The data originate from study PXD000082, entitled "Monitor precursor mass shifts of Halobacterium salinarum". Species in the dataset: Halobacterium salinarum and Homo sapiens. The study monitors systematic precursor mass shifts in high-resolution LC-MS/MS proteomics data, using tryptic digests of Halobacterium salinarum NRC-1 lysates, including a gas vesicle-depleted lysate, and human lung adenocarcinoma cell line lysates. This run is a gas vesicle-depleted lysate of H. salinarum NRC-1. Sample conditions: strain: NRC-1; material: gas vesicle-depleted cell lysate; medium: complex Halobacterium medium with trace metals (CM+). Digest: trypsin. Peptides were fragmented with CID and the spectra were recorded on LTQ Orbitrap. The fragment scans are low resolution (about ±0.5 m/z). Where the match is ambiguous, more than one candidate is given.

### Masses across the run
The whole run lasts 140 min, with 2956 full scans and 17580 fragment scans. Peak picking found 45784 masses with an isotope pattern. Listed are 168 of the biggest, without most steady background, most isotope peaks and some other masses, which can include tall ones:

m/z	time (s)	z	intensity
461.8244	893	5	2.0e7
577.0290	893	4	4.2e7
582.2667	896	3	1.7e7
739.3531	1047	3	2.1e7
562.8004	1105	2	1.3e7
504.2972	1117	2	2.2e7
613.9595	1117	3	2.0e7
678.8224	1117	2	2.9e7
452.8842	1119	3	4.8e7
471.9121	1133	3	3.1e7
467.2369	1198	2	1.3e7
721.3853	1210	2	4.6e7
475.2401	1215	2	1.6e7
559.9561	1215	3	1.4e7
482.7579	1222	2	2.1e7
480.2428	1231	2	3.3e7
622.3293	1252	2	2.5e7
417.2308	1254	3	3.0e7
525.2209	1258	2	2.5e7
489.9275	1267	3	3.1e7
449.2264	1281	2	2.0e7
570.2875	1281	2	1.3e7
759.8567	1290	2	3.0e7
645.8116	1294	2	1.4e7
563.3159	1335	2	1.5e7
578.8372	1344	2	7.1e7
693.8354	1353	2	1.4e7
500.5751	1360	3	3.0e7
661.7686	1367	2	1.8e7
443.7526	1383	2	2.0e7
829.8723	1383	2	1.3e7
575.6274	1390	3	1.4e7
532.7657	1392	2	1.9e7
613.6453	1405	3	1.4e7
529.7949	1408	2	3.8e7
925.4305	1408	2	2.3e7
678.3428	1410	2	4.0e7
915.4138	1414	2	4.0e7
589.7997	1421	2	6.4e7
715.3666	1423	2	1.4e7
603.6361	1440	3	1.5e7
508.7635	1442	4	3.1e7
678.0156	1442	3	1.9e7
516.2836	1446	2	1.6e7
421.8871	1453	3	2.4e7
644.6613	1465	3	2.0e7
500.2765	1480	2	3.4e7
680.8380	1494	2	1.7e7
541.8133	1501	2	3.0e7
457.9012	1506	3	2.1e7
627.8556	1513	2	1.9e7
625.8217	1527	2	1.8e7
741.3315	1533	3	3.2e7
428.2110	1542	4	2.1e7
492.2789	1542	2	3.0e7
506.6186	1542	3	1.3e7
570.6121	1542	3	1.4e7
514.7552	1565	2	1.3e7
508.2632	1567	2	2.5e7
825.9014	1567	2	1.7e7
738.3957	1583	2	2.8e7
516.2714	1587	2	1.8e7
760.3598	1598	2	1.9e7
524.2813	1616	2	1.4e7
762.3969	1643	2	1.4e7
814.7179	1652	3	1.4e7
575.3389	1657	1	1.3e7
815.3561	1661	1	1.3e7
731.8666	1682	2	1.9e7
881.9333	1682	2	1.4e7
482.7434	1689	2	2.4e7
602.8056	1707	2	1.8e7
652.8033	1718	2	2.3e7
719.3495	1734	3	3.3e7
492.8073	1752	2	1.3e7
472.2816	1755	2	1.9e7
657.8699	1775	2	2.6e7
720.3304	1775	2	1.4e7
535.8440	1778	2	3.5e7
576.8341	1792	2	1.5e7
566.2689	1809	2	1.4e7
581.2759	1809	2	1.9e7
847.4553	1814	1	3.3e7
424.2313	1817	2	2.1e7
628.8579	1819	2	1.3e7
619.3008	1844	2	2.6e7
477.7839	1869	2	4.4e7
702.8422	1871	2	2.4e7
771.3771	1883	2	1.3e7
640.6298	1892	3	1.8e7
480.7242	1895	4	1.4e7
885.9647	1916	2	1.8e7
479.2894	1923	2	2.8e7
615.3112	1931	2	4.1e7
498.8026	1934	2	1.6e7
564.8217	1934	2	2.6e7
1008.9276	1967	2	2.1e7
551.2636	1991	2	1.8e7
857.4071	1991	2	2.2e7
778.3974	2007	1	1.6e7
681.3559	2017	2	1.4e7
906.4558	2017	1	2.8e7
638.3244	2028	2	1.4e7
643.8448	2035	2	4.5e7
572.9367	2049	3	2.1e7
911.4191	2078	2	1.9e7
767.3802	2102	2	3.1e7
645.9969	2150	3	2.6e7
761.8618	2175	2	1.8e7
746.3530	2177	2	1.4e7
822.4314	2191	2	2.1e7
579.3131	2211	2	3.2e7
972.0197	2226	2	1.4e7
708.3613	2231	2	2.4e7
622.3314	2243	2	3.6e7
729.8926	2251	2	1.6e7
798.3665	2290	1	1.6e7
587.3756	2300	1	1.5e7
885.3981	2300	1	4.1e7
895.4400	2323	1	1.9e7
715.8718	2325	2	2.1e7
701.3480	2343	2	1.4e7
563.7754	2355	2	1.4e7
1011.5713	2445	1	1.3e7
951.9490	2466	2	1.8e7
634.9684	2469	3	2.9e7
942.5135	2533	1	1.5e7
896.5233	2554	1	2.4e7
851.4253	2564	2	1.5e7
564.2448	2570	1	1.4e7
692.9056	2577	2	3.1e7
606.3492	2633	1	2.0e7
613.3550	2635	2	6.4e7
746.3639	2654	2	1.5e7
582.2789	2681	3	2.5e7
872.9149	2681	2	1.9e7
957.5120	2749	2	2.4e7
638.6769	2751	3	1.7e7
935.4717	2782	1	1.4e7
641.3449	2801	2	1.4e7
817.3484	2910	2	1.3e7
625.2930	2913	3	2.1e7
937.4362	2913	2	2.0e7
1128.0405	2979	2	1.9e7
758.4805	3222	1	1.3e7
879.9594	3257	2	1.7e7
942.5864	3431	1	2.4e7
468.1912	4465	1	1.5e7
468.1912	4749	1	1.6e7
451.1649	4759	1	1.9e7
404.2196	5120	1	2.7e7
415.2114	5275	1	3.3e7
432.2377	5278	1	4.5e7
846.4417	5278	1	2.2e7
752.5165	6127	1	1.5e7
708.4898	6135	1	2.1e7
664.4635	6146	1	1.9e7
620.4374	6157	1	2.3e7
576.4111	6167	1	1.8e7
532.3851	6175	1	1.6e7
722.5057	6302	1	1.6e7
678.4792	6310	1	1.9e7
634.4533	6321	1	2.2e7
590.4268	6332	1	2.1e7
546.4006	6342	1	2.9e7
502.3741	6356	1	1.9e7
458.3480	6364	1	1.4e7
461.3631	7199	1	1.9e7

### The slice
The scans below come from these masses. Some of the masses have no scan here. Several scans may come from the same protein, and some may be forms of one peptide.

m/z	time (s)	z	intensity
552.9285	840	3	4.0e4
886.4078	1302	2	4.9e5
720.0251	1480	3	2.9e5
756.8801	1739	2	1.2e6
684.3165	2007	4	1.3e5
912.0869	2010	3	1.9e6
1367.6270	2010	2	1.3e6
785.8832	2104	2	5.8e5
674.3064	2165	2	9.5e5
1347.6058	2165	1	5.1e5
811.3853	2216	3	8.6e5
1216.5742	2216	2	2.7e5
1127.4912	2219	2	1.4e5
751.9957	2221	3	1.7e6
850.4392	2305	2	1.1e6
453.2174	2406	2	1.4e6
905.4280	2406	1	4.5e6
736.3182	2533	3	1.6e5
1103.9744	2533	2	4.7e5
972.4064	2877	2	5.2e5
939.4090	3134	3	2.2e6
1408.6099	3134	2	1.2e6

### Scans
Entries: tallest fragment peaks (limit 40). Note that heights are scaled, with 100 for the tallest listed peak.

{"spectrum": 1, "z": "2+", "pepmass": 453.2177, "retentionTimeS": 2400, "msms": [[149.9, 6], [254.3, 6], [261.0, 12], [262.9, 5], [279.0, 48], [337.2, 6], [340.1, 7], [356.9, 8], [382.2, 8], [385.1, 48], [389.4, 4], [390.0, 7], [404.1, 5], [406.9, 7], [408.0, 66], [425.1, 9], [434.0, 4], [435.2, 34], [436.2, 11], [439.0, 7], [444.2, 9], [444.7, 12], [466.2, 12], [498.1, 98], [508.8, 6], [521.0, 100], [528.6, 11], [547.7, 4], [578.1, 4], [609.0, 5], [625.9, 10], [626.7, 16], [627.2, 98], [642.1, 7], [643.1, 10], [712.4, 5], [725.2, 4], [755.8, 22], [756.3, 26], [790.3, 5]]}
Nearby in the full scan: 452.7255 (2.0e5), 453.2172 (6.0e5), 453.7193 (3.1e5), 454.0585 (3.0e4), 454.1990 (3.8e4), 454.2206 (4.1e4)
Matched peaks:
y1 +M 149.9
y2 +E 279.0
y3 +E 408.0
y4 +L 521.0
b4 385.1
b5 +L 498.1
b6 +E 627.2
b7 +E 756.3
y2-H2O 261.0
y3-H2O 390.0
parent-H2O++ 444.2
First choice: GIDVLEEM
Match confidence: almost certain
From: Arginine--tRNA ligase (argS, Q9HHN2)

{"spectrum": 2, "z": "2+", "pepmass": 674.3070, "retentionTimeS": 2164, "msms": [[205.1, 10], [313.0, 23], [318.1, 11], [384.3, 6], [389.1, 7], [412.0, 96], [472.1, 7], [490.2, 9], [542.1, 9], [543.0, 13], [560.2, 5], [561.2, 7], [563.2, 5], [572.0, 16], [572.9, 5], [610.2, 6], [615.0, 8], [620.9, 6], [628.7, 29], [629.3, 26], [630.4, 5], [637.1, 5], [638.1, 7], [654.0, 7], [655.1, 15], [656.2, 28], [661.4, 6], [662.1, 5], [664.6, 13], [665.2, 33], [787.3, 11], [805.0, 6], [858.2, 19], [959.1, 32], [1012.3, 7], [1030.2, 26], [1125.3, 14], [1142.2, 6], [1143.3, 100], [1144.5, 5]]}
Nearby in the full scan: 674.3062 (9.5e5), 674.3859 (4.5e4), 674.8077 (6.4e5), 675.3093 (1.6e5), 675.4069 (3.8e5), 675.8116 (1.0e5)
Matched peaks:
y1 +W 205.1
y2 +L 318.1
y3 +A 389.1
y4 +T 490.2
y5 +A 561.2
b5 543.0
b8 +EDA 858.2
b9 +T 959.1
b10 +A 1030.2
b11 +L 1143.3
y4-H2O 472.1
b6-H2O 654.0
b6-NH3 655.1
b10-H2O 1012.3
b11-H2O 1125.3
b7 or y7-H2O 787.3
parent-H2O++ 665.2
First choice: LEQGDEDATALW
Match confidence: almost certain
From: Arginine--tRNA ligase (argS, Q9HHN2)

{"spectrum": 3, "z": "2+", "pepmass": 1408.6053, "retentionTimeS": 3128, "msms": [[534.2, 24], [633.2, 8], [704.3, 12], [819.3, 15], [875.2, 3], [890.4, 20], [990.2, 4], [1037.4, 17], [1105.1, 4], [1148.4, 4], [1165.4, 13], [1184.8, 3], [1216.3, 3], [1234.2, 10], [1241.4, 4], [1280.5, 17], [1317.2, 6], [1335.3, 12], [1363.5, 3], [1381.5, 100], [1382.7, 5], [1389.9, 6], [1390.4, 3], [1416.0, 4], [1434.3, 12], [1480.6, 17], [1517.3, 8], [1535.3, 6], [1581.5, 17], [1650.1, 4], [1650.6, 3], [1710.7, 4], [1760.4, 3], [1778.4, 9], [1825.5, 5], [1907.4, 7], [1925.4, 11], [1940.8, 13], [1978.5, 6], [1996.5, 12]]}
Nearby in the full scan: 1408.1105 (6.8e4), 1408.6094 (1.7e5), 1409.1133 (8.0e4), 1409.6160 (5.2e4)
Matched peaks:
y4 534.2
y6 +AV 704.3
y7 +D 819.3
y8 +A 890.4
y9 +F 1037.4
y10 +Q 1165.4
y11 +D 1280.5
y12 +T 1381.5
y13 +V 1480.6
y14 +T 1581.5
y15 +E 1710.7
y16 +D 1825.5
y17 +D 1940.8
y21++ 1184.8
y22++ +L 1241.4
b8 875.2
b9 +D 990.2
b11 +DE 1234.2
b12 +T 1335.3
b13 +V 1434.3
b14 +T 1535.3
b15 +D 1650.6
b16 +Q 1778.4
b18 +FA 1996.5
y10-NH3 1148.4
y12-H2O 1363.5
b11-H2O 1216.3
b12-H2O 1317.2
b16-H2O 1760.4
b18-H2O 1978.5
b6 or y5 633.2
y12 iso1 1382.7
First choice: DSMLADLEDDETVTDQFADAVTEER with an M+1 precursor
Match confidence: almost certain
From: Arginine--tRNA ligase (argS, Q9HHN2)

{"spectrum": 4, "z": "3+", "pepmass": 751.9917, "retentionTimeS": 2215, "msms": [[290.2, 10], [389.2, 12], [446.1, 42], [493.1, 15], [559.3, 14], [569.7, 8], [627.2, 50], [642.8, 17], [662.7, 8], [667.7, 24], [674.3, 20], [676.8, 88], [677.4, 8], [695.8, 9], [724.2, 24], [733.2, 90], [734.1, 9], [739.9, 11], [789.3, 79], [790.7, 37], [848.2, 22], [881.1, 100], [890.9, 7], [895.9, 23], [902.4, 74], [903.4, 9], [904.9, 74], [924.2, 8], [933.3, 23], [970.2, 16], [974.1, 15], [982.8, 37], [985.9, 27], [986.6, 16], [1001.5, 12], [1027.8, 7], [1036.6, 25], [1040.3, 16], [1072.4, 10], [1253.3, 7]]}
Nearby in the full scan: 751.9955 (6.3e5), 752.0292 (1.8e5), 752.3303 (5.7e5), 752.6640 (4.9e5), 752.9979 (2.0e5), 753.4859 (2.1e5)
Matched peaks:
y2 +DR 290.2
y3 +V 389.2
y4 +G 446.1
y5 +L 559.3
y6 +D 674.3
y7 +D 789.3
y8 +L 902.4
y9 +V 1001.5
y12++ +PAD 642.8
y19++ 1027.8
b9 970.2
b11++ +PA 569.7
b12 +D 1253.3
b12++ 627.2
b13++ +V 676.8
b14++ +L 733.2
b15++ +D 790.7
b16++ +D 848.2
b17++ +L 904.9
b18++ +G 933.3
b19++ +V 982.8
b20++ +D 1040.3
b13-H2O++ 667.7
b14-H2O++ 724.2
b17-H2O++ 895.9
b18-H2O++ 924.2
b19-H2O++ 974.1
y8 iso1 903.4
First choice: AETHDGDEDPADVLDDLGVDR
Match confidence: highly likely
From: DNA-directed RNA polymerase subunit Rpo10 (rpo10, Q9HQJ1)

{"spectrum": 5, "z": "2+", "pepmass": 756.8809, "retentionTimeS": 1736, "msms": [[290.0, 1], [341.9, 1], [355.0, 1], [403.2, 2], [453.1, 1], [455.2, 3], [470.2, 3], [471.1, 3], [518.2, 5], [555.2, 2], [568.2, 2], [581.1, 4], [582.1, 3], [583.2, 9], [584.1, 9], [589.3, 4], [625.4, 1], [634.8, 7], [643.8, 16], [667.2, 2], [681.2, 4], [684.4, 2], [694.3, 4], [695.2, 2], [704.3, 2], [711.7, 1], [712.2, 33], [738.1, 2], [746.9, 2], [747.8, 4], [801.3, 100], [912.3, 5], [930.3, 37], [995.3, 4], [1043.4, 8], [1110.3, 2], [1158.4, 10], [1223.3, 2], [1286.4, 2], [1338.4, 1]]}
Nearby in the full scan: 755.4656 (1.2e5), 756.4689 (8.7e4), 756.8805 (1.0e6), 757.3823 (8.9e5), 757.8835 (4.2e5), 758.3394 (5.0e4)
Matched peaks:
y2 +DR 290.0
y3 +I 403.2
y4 +D 518.2
y5 +A 589.3
y7 +PD 801.3
y8 +E 930.3
y9 +L 1043.4
y10 +D 1158.4
y11++ +Q 643.8
b4 470.2
b5 +L 583.2
b6 +E 712.2
b9 +PDA 995.3
b10 +D 1110.3
b11 +I 1223.3
y8-H2O 912.3
y11-H2O++ 634.8
b4-NH3 453.1
b6-H2O 694.3
a5 555.2
a6 684.4
parent-H2O++ 747.8
First choice: LLQDLEPDADIDR
Match confidence: almost certain
From: Uncharacterized protein (VNG_1329H, Q9HQ49)

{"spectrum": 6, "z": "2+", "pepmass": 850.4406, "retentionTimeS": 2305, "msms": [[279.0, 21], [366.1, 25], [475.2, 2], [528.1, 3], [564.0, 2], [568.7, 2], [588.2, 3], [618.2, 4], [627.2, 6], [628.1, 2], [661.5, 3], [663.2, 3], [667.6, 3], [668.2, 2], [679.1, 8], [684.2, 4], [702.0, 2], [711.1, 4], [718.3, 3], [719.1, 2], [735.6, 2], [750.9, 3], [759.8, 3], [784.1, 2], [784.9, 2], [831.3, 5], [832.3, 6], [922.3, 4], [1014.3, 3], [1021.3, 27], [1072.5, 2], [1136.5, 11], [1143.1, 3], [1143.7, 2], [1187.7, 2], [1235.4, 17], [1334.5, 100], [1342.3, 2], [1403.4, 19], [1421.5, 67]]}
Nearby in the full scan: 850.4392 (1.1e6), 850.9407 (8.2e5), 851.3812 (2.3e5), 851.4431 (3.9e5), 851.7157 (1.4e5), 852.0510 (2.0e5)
Matched peaks:
y2 +PY 279.0
y3 +S 366.1
y5 +VV 564.0
y6 +D 679.1
y14++ 784.9
b8 922.3
b9 +V 1021.3
b10 +D 1136.5
b10++ 568.7
b11 +V 1235.4
b11++ 618.2
b12 +V 1334.5
b13 +S 1421.5
b14++ +P 759.8
y11-H2O++ 627.2
b13-H2O 1403.4
First choice: MLIAHQDLVDVVSPY
Match confidence: almost certain
From: DNA-directed RNA polymerase subunit Rpo10 (rpo10, Q9HQJ1)

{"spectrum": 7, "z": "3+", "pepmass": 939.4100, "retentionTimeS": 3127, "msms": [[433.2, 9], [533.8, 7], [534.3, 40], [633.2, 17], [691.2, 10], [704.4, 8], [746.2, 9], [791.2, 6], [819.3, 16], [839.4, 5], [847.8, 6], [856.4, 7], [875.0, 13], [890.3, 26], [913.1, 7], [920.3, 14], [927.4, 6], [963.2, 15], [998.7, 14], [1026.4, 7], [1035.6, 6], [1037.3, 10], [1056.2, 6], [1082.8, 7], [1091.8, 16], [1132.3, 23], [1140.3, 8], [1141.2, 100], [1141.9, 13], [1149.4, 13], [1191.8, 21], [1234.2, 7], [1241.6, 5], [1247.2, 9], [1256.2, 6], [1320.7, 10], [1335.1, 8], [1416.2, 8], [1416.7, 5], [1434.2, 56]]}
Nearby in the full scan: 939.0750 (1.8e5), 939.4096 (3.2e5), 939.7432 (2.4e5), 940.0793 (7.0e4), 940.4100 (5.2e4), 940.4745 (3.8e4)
Matched peaks:
y3 +EER 433.2
y4 +T 534.3
y6 +AV 704.4
y7 +D 819.3
y8 +A 890.3
y9 +F 1037.3
y12++ +TDQ 691.2
y14++ +TV 791.2
y18++ 1035.6
y20++ +DL 1149.4
y22++ +LA 1241.6
b7 746.2
b8 +E 875.0
b11 +DDE 1234.2
b13 +TV 1434.2
b17++ 963.2
b18++ +A 998.7
b19++ +D 1056.2
b21++ +AV 1141.2
b22++ +T 1191.8
b24++ +EE 1320.7
y18-H2O++ 1026.4
y5 or b6 633.2
y19++ or b20++ 1091.8
First choice: DSMLADLEDDETVTDQFADAVTEER with an M+1 precursor
Match confidence: almost certain
From: Arginine--tRNA ligase (argS, Q9HHN2)

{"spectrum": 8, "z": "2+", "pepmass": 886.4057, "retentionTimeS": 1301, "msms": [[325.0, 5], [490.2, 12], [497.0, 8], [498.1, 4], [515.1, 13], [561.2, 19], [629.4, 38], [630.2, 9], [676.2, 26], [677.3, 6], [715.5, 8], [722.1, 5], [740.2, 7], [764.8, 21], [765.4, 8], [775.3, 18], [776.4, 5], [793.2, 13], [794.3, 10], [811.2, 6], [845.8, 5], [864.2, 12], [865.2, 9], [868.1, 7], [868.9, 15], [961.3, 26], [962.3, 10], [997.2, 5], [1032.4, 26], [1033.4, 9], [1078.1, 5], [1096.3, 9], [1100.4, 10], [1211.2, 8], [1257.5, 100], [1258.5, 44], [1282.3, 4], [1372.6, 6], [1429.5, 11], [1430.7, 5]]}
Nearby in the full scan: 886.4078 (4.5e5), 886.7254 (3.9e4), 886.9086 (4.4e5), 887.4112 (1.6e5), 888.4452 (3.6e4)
Matched peaks:
y4 490.2
y5 +A 561.2
y6 +D 676.2
y7 +V 775.3
y9 +AD 961.3
y10 +A 1032.4
y12 +PQ 1257.5
y12++ 629.4
y13 +D 1372.6
y14 +G 1429.5
y14++ 715.5
y15++ +V 764.8
b5 515.1
b7 +PQ 740.2
b8 +A 811.2
b10 +AD 997.2
b11 +V 1096.3
b3-H2O 325.0
b5-H2O 497.0
b7-H2O 722.1
b8-H2O 793.2
b9-H2O 864.2
y6 iso1 677.3
y7 iso1 776.4
y9 iso1 962.3
y10 iso1 1033.4
y12 iso1 1258.5
First choice: ENVGDPQAADVDASLDR
Match confidence: almost certain
From: Arginine--tRNA ligase (argS, Q9HHN2)

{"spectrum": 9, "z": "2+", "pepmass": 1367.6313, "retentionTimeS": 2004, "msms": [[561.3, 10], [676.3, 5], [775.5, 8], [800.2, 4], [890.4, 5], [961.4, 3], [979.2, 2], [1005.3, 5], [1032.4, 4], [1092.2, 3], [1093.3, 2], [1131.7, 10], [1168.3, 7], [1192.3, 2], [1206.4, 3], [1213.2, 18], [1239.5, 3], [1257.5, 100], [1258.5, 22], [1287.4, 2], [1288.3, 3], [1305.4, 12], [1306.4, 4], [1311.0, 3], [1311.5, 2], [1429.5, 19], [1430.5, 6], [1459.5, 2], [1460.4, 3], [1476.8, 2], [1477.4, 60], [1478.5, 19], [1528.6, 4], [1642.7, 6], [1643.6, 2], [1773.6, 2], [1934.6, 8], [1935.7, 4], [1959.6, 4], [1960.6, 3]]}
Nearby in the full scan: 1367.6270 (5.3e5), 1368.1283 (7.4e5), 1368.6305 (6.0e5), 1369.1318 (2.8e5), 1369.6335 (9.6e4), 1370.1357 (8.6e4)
Relative to scan 8, the neutral mass is about 962.45 Da heavier. The peaks in common include that scan's y5, y6, y7, y9, y10, y12 and y14. Shifted by that mass: scan 8's b5 to 1477.4 (b13 here), b8 to 1773.6 (b16 here), b10 to 1959.6 (b18 here).
Matched peaks:
y5 561.3
y6 +D 676.3
y7 +V 775.5
y8 +D 890.4
y9 +A 961.4
y10 +A 1032.4
y12 +PQ 1257.5
y14 +GD 1429.5
y15 +V 1528.6
y16 +N 1642.7
y18 +YE 1934.6
y21++ +PDD 1131.7
y22++ +Y 1213.2
y24++ +PV 1311.0
b7 800.2
b9 +YE 1092.2
b10 +N 1206.4
b11 +V 1305.4
b13 +GD 1477.4
b16 +PQA 1773.6
b18 +AD 1959.6
y12-H2O 1239.5
b11-H2O 1287.4
b11-NH3 1288.3
b13-H2O 1459.5
b13-NH3 1460.4
b9 iso1 1093.3
y12 iso1 1258.5
b11 iso1 1306.4
y14 iso1 1430.5
b13 iso1 1478.5
y16 iso1 1643.6
y18 iso1 1935.7
b18 iso1 1960.6
First choice: IPVYPDDYENVGDPQAADVDASLDR
Match confidence: almost certain
From: Arginine--tRNA ligase (argS, Q9HHN2)

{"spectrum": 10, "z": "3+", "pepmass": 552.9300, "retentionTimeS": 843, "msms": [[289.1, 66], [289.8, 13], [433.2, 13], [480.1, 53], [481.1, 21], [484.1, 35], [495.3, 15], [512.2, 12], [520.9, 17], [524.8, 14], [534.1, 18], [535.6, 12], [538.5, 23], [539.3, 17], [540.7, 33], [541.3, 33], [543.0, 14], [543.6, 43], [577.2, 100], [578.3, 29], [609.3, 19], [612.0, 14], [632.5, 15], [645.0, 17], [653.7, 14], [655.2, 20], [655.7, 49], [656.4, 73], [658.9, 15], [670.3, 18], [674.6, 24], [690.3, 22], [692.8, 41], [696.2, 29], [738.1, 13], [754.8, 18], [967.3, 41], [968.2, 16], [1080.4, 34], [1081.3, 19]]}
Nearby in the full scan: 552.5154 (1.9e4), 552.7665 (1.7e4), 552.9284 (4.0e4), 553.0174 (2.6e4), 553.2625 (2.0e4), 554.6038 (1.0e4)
Matched peaks:
y4 480.1
y5 +P 577.2
y5++ 289.1
y6 +L 690.3
y9++ +END 524.8
y12++ +DLD 696.2
b5 609.3
b6 +E 738.1
b8 +ND 967.3
b8++ 484.1
b9 +L 1080.4
b9++ 540.7
y4 iso1 481.1
y5 iso1 578.3
b8 iso1 968.2
b9 iso1 1081.3
First choice: HQDLDENDLPPAHR
Match confidence: highly likely
From: ArNOG05511 family protein (AAA-type ATPase coredomain protein) (aaa7, A0A510N8E3)

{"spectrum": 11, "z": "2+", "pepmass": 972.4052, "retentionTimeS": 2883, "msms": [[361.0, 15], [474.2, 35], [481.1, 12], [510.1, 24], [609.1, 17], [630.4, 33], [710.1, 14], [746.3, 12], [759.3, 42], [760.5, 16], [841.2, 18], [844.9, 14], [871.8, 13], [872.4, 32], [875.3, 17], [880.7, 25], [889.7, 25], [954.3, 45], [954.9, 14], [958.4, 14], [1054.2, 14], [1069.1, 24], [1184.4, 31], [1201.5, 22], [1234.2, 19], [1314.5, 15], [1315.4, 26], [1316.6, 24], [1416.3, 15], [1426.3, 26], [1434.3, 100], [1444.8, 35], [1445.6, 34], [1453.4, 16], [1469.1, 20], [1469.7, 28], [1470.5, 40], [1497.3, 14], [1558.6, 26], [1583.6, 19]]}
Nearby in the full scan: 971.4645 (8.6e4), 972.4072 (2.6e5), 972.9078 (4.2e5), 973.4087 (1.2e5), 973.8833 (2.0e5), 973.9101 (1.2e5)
Matched peaks:
y4 510.1
y5 +V 609.1
y6 +T 710.1
y8 +DE 954.3
y9 +D 1069.1
y12 +DLE 1426.3
y13 +A 1497.3
b7 746.3
b8 +E 875.3
b11 +DDE 1234.2
b13 +TV 1434.3
b13-H2O 1416.3
First choice: DSMLADLEDDETVTDQF
Match confidence: almost certain
From: Arginine--tRNA ligase (argS, Q9HHN2)

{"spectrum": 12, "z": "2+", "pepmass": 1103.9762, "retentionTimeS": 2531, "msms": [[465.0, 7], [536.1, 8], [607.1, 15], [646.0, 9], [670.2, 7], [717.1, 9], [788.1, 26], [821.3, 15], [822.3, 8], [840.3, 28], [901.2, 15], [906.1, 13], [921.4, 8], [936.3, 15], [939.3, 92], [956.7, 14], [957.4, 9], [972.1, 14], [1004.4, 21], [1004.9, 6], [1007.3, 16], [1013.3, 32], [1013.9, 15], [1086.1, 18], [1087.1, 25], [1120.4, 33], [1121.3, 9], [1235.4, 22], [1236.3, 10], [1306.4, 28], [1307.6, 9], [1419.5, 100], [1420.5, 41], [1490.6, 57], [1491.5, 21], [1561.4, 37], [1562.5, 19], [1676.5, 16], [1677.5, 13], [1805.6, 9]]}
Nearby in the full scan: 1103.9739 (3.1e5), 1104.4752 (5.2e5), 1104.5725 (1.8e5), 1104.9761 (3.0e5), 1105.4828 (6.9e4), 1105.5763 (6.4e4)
Matched peaks:
y5 646.0
y6 +A 717.1
y7 +A 788.1
y8 +L 901.2
y9 +A 972.1
y10 +D 1087.1
b7 821.3
b8 +D 936.3
b9 +A 1007.3
b10 +I 1120.4
b11 +D 1235.4
b12 +A 1306.4
b13 +L 1419.5
b14 +A 1490.6
b15 +A 1561.4
b16 +D 1676.5
b17 +E 1805.6
b19++ +GY 1013.3
b7 iso1 822.3
b10 iso1 1121.3
b11 iso1 1236.3
b13 iso1 1420.5
b14 iso1 1491.5
b15 iso1 1562.5
b16 iso1 1677.5
First choice: VRDDGYDDAIDALAADEGYY
Match confidence: almost certain
From: DUF35 family protein (VNG_0676C, Q9HRI9)

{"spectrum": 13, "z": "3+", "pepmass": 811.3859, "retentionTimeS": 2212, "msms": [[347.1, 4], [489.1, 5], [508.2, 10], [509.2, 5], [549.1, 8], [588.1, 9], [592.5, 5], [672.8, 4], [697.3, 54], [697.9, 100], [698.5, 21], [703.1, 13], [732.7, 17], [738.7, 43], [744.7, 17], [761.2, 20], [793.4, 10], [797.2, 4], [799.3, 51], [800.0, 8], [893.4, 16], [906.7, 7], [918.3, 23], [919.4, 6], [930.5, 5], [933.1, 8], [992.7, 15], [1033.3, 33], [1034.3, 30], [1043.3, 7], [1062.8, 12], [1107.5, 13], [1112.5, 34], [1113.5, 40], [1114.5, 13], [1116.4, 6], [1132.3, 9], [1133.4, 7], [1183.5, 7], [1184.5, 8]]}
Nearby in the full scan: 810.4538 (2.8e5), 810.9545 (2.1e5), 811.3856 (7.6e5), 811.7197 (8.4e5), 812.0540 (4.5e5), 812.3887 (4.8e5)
Matched peaks:
y3 +GDR 347.1
y5 +TT 549.1
y9 893.4
y15++ 732.7
y23++ 1116.4
b8 797.2
b17++ 799.3
y19-H2O++ 930.5
y23-H2O++ 1107.5
y10 or b21++ 992.7
First choice: AEPGTVEIGDEVAATVGESATTGDR
Match confidence: highly likely
From: DUF35 family protein (VNG_0676C, Q9HRI9)

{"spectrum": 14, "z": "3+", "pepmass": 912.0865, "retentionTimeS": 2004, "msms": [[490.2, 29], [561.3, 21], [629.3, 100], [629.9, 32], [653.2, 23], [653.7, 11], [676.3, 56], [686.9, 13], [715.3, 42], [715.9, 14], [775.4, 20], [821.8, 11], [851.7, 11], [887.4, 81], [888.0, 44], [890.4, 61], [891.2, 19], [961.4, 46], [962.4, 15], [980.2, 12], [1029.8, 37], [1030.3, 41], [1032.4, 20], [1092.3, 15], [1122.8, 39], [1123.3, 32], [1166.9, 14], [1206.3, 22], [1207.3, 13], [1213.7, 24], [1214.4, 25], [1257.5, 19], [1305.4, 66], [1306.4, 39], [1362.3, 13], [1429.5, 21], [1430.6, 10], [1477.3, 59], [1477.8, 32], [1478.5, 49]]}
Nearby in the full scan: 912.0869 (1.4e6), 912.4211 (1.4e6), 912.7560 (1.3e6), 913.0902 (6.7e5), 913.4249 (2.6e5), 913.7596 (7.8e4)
The same neutral mass as scan 9, at another charge and at about the same time. The peaks in common include scan 9's y5, y6, y7, y8, y9, y10, y12 and y14.
Matched peaks:
y4 490.2
y5 +A 561.3
y6 +D 676.3
y7 +V 775.4
y8 +D 890.4
y9 +A 961.4
y10 +A 1032.4
y12 +PQ 1257.5
y12++ 629.3
y13++ +D 686.9
y14 +G 1429.5
y14++ 715.3
y16++ +NV 821.8
b15++ 851.7
b16++ +A 887.4
b18++ +AD 980.2
b19++ +V 1030.3
b21++ +DA 1122.8
b22++ +S 1166.9
y8 iso1 891.2
y9 iso1 962.4
y14 iso1 1430.6
First choice: IPVYPDDYENVGDPQAADVDASLDR
Match confidence: almost certain
From: Arginine--tRNA ligase (argS, Q9HHN2)

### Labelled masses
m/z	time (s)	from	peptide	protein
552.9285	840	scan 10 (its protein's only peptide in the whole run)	HQDLDENDLPPAHR	aaa7 (rests on one peptide)
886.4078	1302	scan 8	ENVGDPQAADVDASLDR	argS
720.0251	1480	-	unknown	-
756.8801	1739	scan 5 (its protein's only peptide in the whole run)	LLQDLEPDADIDR	Uncharacterized protein (Q9HQ49) (rests on one peptide)
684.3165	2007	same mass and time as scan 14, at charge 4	IPVYPDDYENVGDPQAADVDASLDR	argS
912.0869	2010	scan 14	IPVYPDDYENVGDPQAADVDASLDR	argS
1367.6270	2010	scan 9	IPVYPDDYENVGDPQAADVDASLDR	argS
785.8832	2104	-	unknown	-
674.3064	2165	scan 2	LEQGDEDATALW	argS
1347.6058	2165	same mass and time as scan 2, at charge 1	LEQGDEDATALW	argS
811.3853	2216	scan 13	AEPGTVEIGDEVAATVGESATTGDR	DUF35 family protein (Q9HRI9)
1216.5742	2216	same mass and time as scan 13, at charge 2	AEPGTVEIGDEVAATVGESATTGDR	DUF35 family protein (Q9HRI9)
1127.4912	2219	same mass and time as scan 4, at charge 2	AETHDGDEDPADVLDDLGVDR	rpo10
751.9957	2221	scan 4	AETHDGDEDPADVLDDLGVDR	rpo10
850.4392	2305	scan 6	MLIAHQDLVDVVSPY	rpo10
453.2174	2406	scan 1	GIDVLEEM	argS
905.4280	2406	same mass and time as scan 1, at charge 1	GIDVLEEM	argS
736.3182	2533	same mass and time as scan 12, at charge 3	VRDDGYDDAIDALAADEGYY	DUF35 family protein (Q9HRI9)
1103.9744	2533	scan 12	VRDDGYDDAIDALAADEGYY	DUF35 family protein (Q9HRI9)
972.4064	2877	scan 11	DSMLADLEDDETVTDQF	argS
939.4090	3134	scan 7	DSMLADLEDDETVTDQFADAVTEER with an M+1 precursor	argS
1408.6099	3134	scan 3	DSMLADLEDDETVTDQFADAVTEER with an M+1 precursor	argS

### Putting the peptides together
- Scans 1, 2, 3, 7, 8, 9, 11 and 14: 6 peptides of Arginine--tRNA ligase (argS, Q9HHN2). These scans cover residues 211-235, 249-260, 320-344 and 624-631 of its 631 residues.
- Scans 4 and 6: 2 peptides of DNA-directed RNA polymerase subunit Rpo10 (rpo10, Q9HQJ1). These scans cover residues 25-45 and 51-65 of its 66 residues.
- Scans 12 and 13: 2 peptides of DUF35 family protein (VNG_0676C, Q9HRI9). These scans cover residues 5-24 and 96-120 of its 127 residues.